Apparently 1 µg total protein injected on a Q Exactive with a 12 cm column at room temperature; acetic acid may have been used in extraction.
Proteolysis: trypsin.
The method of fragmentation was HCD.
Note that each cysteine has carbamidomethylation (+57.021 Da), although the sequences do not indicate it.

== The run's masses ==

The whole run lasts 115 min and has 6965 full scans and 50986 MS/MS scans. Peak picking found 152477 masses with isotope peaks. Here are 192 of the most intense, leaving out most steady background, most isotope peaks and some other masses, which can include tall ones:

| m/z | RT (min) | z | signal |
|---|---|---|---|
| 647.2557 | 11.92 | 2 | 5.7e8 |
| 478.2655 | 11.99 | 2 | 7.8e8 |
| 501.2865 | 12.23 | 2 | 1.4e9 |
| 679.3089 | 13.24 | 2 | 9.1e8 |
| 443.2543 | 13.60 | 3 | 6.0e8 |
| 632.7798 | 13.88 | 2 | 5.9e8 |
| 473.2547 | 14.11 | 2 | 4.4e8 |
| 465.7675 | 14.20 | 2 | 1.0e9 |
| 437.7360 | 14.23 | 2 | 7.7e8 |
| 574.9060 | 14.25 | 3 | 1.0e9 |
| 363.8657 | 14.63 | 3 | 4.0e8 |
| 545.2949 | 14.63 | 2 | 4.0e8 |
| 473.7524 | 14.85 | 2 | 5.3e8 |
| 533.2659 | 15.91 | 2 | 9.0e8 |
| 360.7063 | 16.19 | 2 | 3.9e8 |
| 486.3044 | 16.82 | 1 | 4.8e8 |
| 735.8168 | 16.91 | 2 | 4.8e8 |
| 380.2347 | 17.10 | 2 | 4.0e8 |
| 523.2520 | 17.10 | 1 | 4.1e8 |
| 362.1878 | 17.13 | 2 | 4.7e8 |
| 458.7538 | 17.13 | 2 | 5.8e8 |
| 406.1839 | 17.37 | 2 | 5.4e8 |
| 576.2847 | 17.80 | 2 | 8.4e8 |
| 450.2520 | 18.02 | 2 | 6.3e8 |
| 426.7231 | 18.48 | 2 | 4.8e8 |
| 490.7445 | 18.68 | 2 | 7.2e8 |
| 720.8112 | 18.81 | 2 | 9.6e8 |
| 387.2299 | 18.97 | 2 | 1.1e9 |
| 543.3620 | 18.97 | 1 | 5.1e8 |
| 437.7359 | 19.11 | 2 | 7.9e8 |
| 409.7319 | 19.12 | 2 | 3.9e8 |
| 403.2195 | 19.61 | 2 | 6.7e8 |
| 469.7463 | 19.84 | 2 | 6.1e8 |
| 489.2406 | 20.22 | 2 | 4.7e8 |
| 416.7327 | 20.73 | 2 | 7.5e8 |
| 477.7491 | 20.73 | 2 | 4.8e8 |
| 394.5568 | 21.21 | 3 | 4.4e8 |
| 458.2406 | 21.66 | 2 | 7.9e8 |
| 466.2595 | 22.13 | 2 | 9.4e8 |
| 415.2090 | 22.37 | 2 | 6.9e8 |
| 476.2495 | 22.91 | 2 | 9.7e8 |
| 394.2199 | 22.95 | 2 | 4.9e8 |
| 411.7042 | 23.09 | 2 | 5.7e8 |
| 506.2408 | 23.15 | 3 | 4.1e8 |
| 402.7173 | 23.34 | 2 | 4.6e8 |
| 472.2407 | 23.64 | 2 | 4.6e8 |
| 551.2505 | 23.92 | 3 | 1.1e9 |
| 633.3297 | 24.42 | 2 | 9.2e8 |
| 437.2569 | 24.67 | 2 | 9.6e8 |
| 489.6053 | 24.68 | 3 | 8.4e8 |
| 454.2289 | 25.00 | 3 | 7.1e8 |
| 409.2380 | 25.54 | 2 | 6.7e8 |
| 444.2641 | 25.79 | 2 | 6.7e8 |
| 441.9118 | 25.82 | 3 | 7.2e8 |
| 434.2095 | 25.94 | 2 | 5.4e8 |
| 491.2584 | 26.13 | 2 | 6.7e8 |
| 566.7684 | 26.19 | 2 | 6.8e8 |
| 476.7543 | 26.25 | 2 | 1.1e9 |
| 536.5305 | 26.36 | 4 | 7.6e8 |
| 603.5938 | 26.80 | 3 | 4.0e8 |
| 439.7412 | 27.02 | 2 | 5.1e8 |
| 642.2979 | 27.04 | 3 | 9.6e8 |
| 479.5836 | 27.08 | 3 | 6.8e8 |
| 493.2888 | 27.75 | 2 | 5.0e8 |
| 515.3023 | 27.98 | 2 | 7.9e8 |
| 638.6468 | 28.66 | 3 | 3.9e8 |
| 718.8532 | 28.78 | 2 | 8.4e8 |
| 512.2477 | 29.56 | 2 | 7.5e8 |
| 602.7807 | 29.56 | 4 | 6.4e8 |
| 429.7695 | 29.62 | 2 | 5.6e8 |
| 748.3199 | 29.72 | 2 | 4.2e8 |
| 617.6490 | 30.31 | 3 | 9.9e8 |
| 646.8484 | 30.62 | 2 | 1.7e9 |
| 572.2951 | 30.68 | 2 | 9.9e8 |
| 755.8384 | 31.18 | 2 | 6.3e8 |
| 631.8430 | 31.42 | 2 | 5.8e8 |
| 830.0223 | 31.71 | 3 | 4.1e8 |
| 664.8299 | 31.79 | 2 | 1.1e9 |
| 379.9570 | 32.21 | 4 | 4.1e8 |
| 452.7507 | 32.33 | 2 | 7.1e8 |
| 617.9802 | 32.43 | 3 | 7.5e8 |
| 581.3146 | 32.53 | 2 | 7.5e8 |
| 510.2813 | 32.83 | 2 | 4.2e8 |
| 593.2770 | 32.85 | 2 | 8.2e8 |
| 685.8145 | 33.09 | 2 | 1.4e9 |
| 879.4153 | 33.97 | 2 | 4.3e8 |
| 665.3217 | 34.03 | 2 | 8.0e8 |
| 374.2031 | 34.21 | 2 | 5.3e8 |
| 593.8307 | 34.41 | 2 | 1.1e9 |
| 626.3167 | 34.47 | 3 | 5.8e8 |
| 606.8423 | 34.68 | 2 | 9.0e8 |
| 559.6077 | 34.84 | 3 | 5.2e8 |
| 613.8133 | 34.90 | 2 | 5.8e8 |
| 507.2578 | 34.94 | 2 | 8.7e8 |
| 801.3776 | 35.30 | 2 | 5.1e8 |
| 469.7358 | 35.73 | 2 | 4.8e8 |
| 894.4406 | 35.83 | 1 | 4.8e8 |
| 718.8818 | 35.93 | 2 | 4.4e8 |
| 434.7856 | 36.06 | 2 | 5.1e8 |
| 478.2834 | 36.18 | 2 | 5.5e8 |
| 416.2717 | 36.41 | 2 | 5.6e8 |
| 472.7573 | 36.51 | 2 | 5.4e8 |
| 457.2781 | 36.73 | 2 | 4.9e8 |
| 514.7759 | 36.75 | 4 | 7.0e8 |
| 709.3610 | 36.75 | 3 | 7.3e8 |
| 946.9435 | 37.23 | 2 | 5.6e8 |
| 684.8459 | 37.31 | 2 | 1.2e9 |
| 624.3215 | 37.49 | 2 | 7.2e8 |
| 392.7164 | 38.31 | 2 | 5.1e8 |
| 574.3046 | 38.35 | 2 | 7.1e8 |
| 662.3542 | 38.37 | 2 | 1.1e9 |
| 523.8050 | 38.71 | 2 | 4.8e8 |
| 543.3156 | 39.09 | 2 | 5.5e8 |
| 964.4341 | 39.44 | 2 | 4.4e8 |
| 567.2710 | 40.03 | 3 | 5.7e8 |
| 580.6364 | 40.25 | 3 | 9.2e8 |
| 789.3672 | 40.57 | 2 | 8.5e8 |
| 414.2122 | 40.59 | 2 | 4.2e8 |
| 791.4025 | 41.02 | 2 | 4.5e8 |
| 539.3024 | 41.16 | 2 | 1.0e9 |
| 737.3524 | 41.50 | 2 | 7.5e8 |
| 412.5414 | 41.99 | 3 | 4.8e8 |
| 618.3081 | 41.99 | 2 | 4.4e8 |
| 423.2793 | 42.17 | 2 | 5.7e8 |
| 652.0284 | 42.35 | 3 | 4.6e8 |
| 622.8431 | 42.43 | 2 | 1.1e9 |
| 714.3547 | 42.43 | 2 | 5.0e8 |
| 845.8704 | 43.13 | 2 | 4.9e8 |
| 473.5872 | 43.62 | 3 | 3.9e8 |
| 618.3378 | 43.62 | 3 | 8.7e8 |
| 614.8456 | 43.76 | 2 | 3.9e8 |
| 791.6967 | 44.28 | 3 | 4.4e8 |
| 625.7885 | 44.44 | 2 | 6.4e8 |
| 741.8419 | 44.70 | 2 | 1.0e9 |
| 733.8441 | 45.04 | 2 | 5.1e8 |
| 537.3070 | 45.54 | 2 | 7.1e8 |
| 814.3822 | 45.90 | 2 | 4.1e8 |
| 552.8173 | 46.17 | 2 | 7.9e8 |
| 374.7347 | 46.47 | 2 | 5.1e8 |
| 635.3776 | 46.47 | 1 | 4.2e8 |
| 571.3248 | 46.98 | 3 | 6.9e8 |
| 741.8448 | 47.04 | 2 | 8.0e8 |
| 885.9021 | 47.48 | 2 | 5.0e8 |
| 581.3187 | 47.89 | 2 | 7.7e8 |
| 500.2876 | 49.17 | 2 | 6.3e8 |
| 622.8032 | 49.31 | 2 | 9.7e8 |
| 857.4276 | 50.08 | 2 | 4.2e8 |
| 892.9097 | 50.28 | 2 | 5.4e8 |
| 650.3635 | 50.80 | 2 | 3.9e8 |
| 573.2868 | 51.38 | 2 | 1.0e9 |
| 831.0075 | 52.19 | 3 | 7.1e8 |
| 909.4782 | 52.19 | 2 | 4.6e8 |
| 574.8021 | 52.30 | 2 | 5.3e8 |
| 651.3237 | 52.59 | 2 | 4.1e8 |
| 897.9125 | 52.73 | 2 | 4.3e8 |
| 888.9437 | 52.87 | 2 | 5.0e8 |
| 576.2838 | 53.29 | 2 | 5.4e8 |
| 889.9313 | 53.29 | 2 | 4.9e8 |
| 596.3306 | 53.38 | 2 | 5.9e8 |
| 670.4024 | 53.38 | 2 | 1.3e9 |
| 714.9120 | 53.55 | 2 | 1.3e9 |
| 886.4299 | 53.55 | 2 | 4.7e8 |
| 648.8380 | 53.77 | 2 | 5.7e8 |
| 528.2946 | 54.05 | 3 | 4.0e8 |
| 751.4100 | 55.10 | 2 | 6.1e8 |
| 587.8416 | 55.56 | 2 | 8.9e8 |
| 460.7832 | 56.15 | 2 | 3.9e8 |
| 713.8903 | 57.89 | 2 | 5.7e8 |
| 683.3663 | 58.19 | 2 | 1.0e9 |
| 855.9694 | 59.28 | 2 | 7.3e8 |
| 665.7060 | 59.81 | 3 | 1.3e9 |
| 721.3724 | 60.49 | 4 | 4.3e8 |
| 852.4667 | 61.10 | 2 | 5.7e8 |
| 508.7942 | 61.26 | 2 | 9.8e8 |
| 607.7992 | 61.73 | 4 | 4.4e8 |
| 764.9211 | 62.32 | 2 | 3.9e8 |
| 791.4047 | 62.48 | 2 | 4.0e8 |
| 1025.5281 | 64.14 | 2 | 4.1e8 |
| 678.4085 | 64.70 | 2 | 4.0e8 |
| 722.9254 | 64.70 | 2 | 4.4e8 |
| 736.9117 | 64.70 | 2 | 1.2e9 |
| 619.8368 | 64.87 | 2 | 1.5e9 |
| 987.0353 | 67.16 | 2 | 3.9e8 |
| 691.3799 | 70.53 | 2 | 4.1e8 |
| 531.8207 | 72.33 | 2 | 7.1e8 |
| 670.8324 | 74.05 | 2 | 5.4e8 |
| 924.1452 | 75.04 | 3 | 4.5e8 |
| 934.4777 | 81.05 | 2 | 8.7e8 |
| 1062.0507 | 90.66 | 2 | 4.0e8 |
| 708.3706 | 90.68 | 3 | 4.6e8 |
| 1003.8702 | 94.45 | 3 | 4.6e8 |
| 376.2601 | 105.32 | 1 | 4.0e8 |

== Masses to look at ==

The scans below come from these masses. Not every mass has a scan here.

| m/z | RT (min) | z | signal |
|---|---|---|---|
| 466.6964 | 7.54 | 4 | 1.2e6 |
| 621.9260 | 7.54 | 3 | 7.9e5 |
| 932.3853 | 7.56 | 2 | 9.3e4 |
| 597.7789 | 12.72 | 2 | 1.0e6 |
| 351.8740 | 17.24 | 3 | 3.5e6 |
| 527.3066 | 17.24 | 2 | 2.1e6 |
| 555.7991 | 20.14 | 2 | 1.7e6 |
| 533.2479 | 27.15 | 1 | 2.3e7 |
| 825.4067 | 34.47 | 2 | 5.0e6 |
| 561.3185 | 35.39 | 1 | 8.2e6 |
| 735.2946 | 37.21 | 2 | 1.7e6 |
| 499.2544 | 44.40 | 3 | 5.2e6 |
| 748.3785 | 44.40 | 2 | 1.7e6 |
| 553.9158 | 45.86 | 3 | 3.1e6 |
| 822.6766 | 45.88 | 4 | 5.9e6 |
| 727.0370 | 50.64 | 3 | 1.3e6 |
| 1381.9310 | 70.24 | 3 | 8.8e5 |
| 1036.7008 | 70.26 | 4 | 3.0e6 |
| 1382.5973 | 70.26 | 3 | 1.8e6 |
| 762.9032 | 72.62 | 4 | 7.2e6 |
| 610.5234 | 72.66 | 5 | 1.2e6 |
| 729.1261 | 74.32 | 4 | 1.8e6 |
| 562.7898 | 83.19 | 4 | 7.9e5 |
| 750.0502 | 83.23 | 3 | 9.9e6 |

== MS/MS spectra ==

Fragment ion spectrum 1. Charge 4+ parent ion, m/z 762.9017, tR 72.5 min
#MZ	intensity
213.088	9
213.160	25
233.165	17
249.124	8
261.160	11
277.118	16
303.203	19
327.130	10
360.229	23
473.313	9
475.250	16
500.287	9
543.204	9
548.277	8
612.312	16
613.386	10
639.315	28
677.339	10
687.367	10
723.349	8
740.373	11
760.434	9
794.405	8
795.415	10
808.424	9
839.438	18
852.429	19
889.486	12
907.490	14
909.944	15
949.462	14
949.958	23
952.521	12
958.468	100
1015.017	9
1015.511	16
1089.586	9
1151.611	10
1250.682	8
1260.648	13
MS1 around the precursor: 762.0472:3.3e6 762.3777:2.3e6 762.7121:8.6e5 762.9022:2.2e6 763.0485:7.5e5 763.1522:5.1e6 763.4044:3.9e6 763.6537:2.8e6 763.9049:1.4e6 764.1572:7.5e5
Ranked matches:
  IVFIFESALLPDNSELGNHLVQHGDGVK (0.99)
Fragment matches: 303.20 (y3) | 475.25 (y5) | 612.31 (y6) | 740.37 (y7) | 839.44 (y8) | 952.52 (y9) | 1089.59 (y10) | 1260.65 (y12) | 687.37 (y13++) | 795.42 (y15++) | 852.43 (y16++) | 909.94 (y17++) | 958.47 (y18++) | 639.32 (y18+++) | 1015.02 (y19++) | 213.16 (b2) | 360.23 (b3) | 473.31 (b4) | 907.49 (b8) | 723.35 (y7-NH3) | 949.46 (y18-H2O++) | 949.96 (y18-NH3++) | 889.49 (b8-H2O) | 213.09 (internal PD) | 233.17 (internal FI-CO) | 249.12 (internal FE-CO) | 261.16 (internal FI) | 277.12 (internal FE) | 327.13 (internal PDN) | 543.20 (internal PDNSE) | 1015.51 (y19++ M+1)

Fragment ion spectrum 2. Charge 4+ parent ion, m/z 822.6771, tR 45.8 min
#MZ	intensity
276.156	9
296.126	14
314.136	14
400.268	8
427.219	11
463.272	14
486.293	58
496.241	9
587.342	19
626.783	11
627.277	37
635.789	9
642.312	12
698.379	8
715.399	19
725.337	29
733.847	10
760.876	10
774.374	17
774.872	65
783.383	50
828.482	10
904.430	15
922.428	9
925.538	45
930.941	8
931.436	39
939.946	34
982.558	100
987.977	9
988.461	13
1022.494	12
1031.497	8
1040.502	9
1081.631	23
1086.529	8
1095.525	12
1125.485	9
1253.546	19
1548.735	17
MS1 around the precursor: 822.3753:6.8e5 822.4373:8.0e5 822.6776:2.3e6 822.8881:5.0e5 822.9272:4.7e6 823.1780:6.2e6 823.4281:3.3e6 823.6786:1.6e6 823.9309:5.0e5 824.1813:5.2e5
Ranked matches:
  QGPSHNQQQHQPVVPSELSQVGPIQTPLEK (0.90)
Fragment matches: 276.16 (y2) | 486.29 (y4) | 587.34 (y5) | 715.40 (y6) | 828.48 (y7) | 925.54 (y8) | 463.27 (y8++) | 982.56 (y9) | 1081.63 (y10) | 635.79 (b11++) | 733.85 (b13++) | 783.38 (b14++) | 939.95 (b17++) | 698.38 (y6-NH3) | 1125.49 (b10-NH3) | 1253.55 (b11-NH3) | 626.78 (b11-H2O++) | 627.28 (b11-NH3++) | 725.34 (b13-NH3++) | 1548.74 (b14-NH3) | 774.37 (b14-H2O++) | 774.87 (b14-NH3++) | 930.94 (b17-H2O++) | 931.44 (b17-NH3++) | 987.98 (b18-NH3++) | 1031.50 (b19-NH3++) | 1095.53 (b20-NH3++) | 296.13 (internal PSE-H2O) | 314.14 (internal PSE) | 427.22 (internal PSEL) | 642.31 (internal PSELSQ)

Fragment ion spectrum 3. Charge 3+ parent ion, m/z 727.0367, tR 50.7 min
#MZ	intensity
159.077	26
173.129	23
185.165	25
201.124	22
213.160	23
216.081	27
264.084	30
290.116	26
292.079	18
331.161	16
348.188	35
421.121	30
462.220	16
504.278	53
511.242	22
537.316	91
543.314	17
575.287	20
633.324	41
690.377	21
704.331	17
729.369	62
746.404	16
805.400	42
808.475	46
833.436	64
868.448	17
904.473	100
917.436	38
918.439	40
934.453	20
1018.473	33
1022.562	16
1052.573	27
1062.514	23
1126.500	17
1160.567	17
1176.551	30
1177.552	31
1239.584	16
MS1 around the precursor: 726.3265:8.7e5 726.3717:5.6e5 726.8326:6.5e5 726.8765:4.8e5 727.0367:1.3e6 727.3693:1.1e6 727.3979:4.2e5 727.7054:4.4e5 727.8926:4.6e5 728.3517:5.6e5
Ranked matches:
  KIDSVFDEQNVASLEGVNSK (0.99)
Fragment matches: 348.19 (y3) | 504.28 (y5) | 633.32 (y6) | 746.40 (y7) | 833.44 (y8) | 904.47 (y9) | 543.31 (b5) | 690.38 (b6) | 805.40 (b7) | 934.45 (b8) | 1062.51 (b9) | 1176.55 (b10) | 331.16 (y3-NH3) | 729.37 (y7-NH3) | 917.44 (b8-NH3) | 159.08 (internal AS) | 173.13 (internal SL-CO) | 201.12 (internal SL) | 1177.55 (b10 M+1)
Apparently also in the isolation window: CMELIDEVAEDK/2 at m/z 726.32, with 292.08 (b2) | 421.12 (b3) | 462.22 (y4) | 918.44 (y8) | 1160.57 (y10)

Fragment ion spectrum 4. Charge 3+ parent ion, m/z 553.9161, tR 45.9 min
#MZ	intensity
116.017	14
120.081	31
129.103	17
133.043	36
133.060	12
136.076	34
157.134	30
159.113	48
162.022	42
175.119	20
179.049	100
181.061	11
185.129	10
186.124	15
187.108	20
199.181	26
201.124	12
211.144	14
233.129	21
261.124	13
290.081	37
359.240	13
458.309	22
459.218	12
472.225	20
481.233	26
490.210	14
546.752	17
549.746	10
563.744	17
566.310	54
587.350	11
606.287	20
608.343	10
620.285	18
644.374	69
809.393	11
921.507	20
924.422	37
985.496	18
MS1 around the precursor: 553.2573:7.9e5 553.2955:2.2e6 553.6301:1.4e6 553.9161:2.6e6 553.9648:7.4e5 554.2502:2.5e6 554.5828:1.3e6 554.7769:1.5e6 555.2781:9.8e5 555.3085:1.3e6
Ranked matches:
  IPYPHDHTMFLEC (0.90)
Fragment matches: 179.05 (y1) | 211.14 (b2) | 481.23 (b8++) | 546.75 (b9++) | 620.29 (b10++) | 290.08 (y2-H2O) | 472.23 (b8-H2O++) | 120.08 (imm. F) | 133.04 (imm. C(cam)) | 136.08 (imm. Y)

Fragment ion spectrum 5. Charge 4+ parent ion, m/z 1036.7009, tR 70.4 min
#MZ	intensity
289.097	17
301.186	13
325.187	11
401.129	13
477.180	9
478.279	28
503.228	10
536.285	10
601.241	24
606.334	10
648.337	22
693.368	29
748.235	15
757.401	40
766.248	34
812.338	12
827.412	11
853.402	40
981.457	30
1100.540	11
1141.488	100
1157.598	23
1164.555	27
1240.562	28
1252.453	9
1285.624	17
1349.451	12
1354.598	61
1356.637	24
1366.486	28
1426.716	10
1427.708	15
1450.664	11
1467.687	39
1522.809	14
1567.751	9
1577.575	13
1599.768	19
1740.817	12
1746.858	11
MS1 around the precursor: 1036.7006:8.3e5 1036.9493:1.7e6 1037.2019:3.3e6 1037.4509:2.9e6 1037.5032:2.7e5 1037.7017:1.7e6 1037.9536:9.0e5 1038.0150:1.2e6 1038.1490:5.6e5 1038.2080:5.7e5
Ranked matches:
  SCGTACEPTCQNPNPQVCTLQCILNVCQCSQGFVR (0.90)
Fragment matches: 478.28 (y4) | 606.33 (y5) | 693.37 (y6) | 853.40 (y7) | 981.46 (y8) | 1141.49 (y9) | 1240.56 (y10) | 1354.60 (y11) | 1467.69 (y12) | 1740.82 (y14) | 477.18 (b5) | 766.25 (b7) | 1252.45 (b11) | 1366.49 (b12) | 1577.58 (b14) | 1450.66 (y12-NH3) | 748.24 (b7-H2O) | 1349.45 (b12-NH3) | 289.10 (internal CQ) | 325.19 (internal PQV) | 503.23 (internal CTLQ) | 536.29 (internal PNPQV) | 601.24 (internal PTCQN)

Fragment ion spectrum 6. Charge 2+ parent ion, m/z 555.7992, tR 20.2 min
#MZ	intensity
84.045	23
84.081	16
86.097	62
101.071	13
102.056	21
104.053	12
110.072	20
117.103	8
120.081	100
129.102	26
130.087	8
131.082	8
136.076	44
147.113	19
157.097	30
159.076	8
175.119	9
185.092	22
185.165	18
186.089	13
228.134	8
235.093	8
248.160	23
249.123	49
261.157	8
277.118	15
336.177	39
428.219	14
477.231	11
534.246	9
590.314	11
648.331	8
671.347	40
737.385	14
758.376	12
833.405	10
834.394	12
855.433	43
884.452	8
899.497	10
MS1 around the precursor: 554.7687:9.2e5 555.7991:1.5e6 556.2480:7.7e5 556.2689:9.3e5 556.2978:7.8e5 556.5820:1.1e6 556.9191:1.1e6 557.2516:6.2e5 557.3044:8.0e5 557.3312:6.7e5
Ranked matches:
  VGVPSPEAQAR (0.99)
Fragment matches: 175.12 (y1) | 671.35 (y6) | 336.18 (y6++) | 758.38 (y7) | 855.43 (y8) | 428.22 (y8++) | 157.10 (b2) | 737.39 (b8) | 648.33 (b7-H2O) | 129.10 (a2) | 84.05 (imm. E-H2O) | 101.07 (imm. Q) | 102.06 (imm. E)

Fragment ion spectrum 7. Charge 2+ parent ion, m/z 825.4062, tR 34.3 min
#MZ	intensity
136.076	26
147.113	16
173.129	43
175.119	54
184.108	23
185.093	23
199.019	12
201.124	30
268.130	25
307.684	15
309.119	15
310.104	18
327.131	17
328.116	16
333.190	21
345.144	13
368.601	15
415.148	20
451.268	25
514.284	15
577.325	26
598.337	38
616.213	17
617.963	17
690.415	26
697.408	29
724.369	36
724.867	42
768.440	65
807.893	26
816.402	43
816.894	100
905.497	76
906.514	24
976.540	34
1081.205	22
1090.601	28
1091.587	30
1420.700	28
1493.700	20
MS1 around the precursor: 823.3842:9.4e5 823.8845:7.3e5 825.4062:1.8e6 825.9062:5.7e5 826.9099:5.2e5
Ranked matches:
  QTDSQNAHAVFYLR (0.99)
Fragment matches: 175.12 (y1) | 451.27 (y3) | 598.34 (y4) | 697.41 (y5) | 768.44 (y6) | 905.50 (y7) | 976.54 (y8) | 1420.70 (y12) | 345.14 (b3) | 327.13 (b3-H2O) | 328.12 (b3-NH3) | 415.15 (b4-NH3) | 816.40 (precursor-H2O++) | 816.89 (precursor-NH3++) | 136.08 (imm. Y)

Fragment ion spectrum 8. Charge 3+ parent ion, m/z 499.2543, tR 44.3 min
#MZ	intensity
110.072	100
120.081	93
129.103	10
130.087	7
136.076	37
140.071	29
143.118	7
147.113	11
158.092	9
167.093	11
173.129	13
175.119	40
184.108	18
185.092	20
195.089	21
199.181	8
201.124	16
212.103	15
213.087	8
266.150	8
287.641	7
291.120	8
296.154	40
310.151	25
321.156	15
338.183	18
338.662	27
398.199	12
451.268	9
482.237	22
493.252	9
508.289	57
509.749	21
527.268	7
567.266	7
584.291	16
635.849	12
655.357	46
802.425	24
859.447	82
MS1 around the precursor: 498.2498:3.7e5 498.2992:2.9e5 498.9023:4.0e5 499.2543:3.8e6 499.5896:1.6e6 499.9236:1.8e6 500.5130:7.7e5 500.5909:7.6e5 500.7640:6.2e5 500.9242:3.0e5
Ranked matches:
  QTVNGHGFFGLYR (0.99)
Fragment matches: 175.12 (y1) | 338.18 (y2) | 451.27 (y3) | 508.29 (y4) | 655.36 (y5) | 802.43 (y6) | 859.45 (y7) | 527.27 (y9++) | 584.29 (y10++) | 158.09 (y1-NH3) | 321.16 (y2-NH3) | 212.10 (b2-H2O) | 213.09 (b2-NH3) | 482.24 (b5-H2O) | 310.15 (b6-H2O++) | 338.66 (b7-H2O++) | 493.25 (precursor-H2O+++) | 167.09 (internal GH-CO) | 173.13 (internal TV-CO) | 195.09 (internal GH) | 201.12 (internal TV) | 110.07 (imm. H) | 120.08 (imm. F) | 136.08 (imm. Y)

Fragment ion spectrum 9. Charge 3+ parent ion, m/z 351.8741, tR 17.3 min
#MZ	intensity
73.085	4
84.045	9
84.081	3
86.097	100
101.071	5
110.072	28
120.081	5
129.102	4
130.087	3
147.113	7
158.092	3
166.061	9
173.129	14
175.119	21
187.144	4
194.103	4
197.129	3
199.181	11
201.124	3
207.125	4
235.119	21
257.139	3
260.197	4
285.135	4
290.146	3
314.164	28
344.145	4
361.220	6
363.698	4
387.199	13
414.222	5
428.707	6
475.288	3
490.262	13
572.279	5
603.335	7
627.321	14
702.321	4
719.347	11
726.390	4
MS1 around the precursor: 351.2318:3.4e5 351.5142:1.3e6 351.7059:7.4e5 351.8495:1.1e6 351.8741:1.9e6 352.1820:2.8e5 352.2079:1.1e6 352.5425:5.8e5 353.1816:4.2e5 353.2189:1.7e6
Ranked matches:
  IITVHESVR (0.99)
Fragment matches: 175.12 (y1) | 361.22 (y3) | 490.26 (y4) | 627.32 (y5) | 314.16 (y5++) | 726.39 (y6) | 363.70 (y6++) | 414.22 (y7++) | 158.09 (y1-NH3) | 199.18 (a2) | 173.13 (internal TV-CO) | 201.12 (internal TV) | 84.05 (imm. E-H2O) | 86.10 (imm. L/I) | 110.07 (imm. H)

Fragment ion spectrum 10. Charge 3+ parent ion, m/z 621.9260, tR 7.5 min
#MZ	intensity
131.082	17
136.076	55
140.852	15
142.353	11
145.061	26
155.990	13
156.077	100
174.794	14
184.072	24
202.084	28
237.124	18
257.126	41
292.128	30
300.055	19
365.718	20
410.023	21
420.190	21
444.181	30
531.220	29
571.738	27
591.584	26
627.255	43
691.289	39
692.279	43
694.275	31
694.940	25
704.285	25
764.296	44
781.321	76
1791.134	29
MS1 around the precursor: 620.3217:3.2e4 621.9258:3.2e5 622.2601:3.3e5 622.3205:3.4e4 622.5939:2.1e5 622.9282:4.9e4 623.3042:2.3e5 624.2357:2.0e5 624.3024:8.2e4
Ranked matches:
  GSGTYQQSHHSYSSSNH (0.99)
Fragment matches: 156.08 (y1) | 444.18 (y4) | 531.22 (y5) | 694.28 (y6) | 781.32 (y7) | 571.74 (y10++) | 145.06 (b2) | 202.08 (b3) | 764.30 (y7-NH3) | 627.26 (y11-NH3++) | 691.29 (y12-NH3++) | 184.07 (b3-H2O) | 257.13 (internal QQ) | 292.13 (internal YQ) | 420.19 (internal YQQ) | 136.08 (imm. Y)

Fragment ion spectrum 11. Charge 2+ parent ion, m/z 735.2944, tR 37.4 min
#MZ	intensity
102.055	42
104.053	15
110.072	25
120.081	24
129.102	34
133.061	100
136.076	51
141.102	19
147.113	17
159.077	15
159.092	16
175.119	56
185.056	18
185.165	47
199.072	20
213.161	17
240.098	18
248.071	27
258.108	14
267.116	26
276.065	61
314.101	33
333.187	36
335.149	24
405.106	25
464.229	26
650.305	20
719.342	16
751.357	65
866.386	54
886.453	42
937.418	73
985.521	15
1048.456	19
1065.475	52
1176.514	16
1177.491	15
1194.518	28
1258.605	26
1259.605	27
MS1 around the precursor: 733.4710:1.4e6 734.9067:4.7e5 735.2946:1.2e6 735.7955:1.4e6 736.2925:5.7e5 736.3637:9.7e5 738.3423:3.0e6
Ranked matches:
  DCEQADTWMSAR (0.99)
Fragment matches: 175.12 (y1) | 333.19 (y3) | 464.23 (y4) | 650.31 (y5) | 751.36 (y6) | 866.39 (y7) | 937.42 (y8) | 1065.48 (y9) | 1194.52 (y10) | 276.07 (b2) | 405.11 (b3) | 1048.46 (y9-NH3) | 1176.51 (y10-H2O) | 1177.49 (y10-NH3) | 248.07 (a2) | 159.08 (internal SA) | 240.10 (internal EQ-H2O) | 258.11 (internal EQ) | 102.06 (imm. E) | 104.05 (imm. M) | 159.09 (imm. W)

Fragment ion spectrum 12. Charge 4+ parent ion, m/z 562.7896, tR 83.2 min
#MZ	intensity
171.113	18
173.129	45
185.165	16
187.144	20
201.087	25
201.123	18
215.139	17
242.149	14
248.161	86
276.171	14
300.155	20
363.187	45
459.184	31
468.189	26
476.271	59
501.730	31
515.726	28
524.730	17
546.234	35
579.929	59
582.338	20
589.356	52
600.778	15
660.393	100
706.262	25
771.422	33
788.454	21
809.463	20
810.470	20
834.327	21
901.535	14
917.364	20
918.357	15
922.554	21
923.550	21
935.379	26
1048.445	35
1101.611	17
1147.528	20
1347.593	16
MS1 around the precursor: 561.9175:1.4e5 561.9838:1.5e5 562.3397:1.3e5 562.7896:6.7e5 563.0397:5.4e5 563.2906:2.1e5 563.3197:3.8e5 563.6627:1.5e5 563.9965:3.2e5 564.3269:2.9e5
Ranked matches:
  MREECQTLVAELQALLDTK (0.99)
Fragment matches: 248.16 (y2) | 363.19 (y3) | 476.27 (y4) | 589.36 (y5) | 660.39 (y6) | 788.45 (y7) | 901.54 (y8) | 1101.61 (y10) | 546.23 (b4) | 706.26 (b5) | 834.33 (b6) | 935.38 (b7) | 468.19 (b7++) | 1048.45 (b8) | 524.73 (b8++) | 1147.53 (b9) | 1347.59 (b11) | 771.42 (y7-NH3) | 917.36 (b7-H2O) | 918.36 (b7-NH3) | 459.18 (b7-H2O++) | 515.73 (b8-H2O++) | 600.78 (b10-H2O++) | 171.11 (internal VA) | 187.14 (internal TL-CO) | 201.09 (internal AE) | 215.14 (internal TL) | 242.15 (internal LQ) | 300.16 (internal VAE)

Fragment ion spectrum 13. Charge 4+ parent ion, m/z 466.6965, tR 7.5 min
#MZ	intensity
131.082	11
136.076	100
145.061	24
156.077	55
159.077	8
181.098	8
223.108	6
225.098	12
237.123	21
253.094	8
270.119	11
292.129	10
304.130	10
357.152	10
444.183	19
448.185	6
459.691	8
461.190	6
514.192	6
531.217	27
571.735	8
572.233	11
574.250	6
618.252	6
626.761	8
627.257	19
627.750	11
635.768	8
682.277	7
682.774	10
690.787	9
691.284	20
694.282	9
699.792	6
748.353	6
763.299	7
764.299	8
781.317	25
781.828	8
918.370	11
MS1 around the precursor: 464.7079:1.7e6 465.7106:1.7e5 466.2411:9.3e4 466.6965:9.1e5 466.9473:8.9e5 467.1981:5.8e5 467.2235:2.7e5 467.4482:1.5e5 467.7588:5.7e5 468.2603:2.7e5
The same neutral mass as scan 10, in a different charge state and at about the same time. The peaks in common include that scan's b2, y1, y4, y5, y6, y7 and y10++.
Ranked matches:
  GSGTYQQSHHSYSSSNH (0.99)
Fragment matches: 156.08 (y1) | 270.12 (y2) | 357.15 (y3) | 444.18 (y4) | 531.22 (y5) | 694.28 (y6) | 781.32 (y7) | 918.37 (y8) | 459.69 (y8++) | 571.74 (y10++) | 635.77 (y11++) | 699.79 (y12++) | 145.06 (b2) | 253.09 (y2-NH3) | 514.19 (y5-NH3) | 763.30 (y7-H2O) | 626.76 (y11-H2O++) | 627.26 (y11-NH3++) | 690.79 (y12-H2O++) | 691.28 (y12-NH3++) | 448.19 (b5-H2O) | 131.08 (internal GT-CO) | 159.08 (internal GT) | 225.10 (internal SH) | 292.13 (internal YQ) | 136.08 (imm. Y) | 572.23 (y10++ M+1)

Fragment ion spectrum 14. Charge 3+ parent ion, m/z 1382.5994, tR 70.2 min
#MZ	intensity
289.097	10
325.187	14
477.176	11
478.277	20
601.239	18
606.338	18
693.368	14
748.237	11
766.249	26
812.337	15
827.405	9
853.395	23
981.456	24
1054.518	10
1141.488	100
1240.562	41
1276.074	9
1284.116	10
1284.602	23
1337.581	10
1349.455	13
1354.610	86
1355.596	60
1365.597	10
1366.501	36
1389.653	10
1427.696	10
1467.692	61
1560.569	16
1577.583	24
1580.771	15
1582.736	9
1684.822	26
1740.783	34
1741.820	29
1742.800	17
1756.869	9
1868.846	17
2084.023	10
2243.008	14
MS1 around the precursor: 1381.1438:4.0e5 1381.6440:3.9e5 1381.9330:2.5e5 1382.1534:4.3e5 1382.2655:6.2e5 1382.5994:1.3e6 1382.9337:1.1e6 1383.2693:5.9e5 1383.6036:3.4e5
Ranked matches:
  SCGTACEPTCQNPNPQVCTLQCILNVCQCSQGFVR selected as M+2 (0.98)
Fragment matches: 478.28 (y4) | 606.34 (y5) | 693.37 (y6) | 853.40 (y7) | 981.46 (y8) | 1141.49 (y9) | 1240.56 (y10) | 1354.61 (y11) | 1467.69 (y12) | 1580.77 (y13) | 1740.78 (y14) | 1868.85 (y15) | 2243.01 (y18) | 1284.12 (y21++) | 1389.65 (y23++) | 477.18 (b5) | 766.25 (b7) | 1366.50 (b12) | 1577.58 (b14) | 1337.58 (y11-NH3) | 748.24 (b7-H2O) | 1349.46 (b12-NH3) | 1560.57 (b14-NH3) | 289.10 (internal CQ) | 325.19 (internal PQV) | 601.24 (internal PTCQN)

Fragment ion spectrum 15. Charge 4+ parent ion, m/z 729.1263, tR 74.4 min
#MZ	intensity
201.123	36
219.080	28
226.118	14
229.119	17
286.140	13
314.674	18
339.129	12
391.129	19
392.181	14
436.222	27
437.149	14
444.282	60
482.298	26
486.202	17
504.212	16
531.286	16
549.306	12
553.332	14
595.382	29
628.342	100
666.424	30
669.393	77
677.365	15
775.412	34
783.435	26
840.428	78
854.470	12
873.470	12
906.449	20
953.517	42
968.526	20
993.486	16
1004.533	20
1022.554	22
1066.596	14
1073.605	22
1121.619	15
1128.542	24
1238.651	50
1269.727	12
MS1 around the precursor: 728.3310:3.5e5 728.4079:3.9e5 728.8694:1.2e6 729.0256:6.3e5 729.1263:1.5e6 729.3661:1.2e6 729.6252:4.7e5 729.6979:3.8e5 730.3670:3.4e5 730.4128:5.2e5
Ranked matches:
  APSLIIAPDGSVLFECICNANPQPTVK selected as M+2 (0.90)
Fragment matches: 444.28 (y4) | 669.39 (y6) | 783.44 (y7) | 854.47 (y8) | 968.53 (y9) | 1128.54 (y10) | 482.30 (b5) | 595.38 (b6) | 666.42 (b7) | 1022.55 (b11) | 1121.62 (b12) | 1004.53 (b11-H2O) | 437.15 (internal FEC)

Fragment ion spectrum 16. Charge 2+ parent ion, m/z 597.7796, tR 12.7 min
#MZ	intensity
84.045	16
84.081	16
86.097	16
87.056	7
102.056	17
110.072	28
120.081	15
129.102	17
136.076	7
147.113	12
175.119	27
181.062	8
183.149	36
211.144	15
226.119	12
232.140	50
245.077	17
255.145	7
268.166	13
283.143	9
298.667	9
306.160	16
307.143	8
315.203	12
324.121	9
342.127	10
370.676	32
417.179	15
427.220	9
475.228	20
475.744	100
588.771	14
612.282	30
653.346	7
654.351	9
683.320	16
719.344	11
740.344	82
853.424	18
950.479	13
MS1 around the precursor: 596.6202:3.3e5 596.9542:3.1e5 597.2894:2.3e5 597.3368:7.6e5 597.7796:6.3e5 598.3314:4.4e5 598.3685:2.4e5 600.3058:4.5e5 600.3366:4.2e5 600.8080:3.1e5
Ranked matches:
  EDPLGAHQDGR (0.99)
Fragment matches: 175.12 (y1) | 232.14 (y2) | 475.23 (y4) | 612.28 (y5) | 683.32 (y6) | 740.34 (y7) | 370.68 (y7++) | 853.42 (y8) | 427.22 (y8++) | 950.48 (y9) | 475.74 (y9++) | 245.08 (b2) | 342.13 (b3) | 324.12 (b3-H2O) | 102.06 (a1) | 588.77 (precursor-H2O++) | 183.15 (internal PL-CO) | 211.14 (internal PL) | 268.17 (internal PLG) | 84.05 (imm. E-H2O) | 86.10 (imm. L/I) | 110.07 (imm. H)

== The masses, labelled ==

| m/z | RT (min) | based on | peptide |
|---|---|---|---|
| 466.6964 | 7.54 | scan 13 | GSGTYQQSHHSYSSSNH |
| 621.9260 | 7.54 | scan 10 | GSGTYQQSHHSYSSSNH |
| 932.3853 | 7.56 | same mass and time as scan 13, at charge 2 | GSGTYQQSHHSYSSSNH |
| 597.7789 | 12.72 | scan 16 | EDPLGAHQDGR |
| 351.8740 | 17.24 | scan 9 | IITVHESVR |
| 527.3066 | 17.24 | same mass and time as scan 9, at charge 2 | IITVHESVR |
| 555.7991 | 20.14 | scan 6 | VGVPSPEAQAR |
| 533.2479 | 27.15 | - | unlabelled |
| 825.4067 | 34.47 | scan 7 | QTDSQNAHAVFYLR |
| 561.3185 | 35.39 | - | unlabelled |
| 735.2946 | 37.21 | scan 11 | DCEQADTWMSAR |
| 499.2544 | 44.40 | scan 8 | QTVNGHGFFGLYR |
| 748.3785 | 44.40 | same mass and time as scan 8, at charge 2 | QTVNGHGFFGLYR |
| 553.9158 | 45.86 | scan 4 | IPYPHDHTMFLEC |
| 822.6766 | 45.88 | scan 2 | QGPSHNQQQHQPVVPSELSQVGPIQTPLEK |
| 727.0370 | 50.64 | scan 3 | KIDSVFDEQNVASLEGVNSK |
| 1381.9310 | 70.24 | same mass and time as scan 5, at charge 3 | SCGTACEPTCQNPNPQVCTLQCILNVCQCSQGFVR |
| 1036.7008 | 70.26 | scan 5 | SCGTACEPTCQNPNPQVCTLQCILNVCQCSQGFVR |
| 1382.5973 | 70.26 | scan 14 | SCGTACEPTCQNPNPQVCTLQCILNVCQCSQGFVR selected as M+2 |
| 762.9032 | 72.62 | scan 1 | IVFIFESALLPDNSELGNHLVQHGDGVK |
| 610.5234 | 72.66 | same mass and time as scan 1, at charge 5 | IVFIFESALLPDNSELGNHLVQHGDGVK |
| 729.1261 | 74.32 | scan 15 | APSLIIAPDGSVLFECICNANPQPTVK selected as M+2 |
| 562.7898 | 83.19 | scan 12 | MREECQTLVAELQALLDTK |
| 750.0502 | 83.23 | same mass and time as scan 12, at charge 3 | MREECQTLVAELQALLDTK |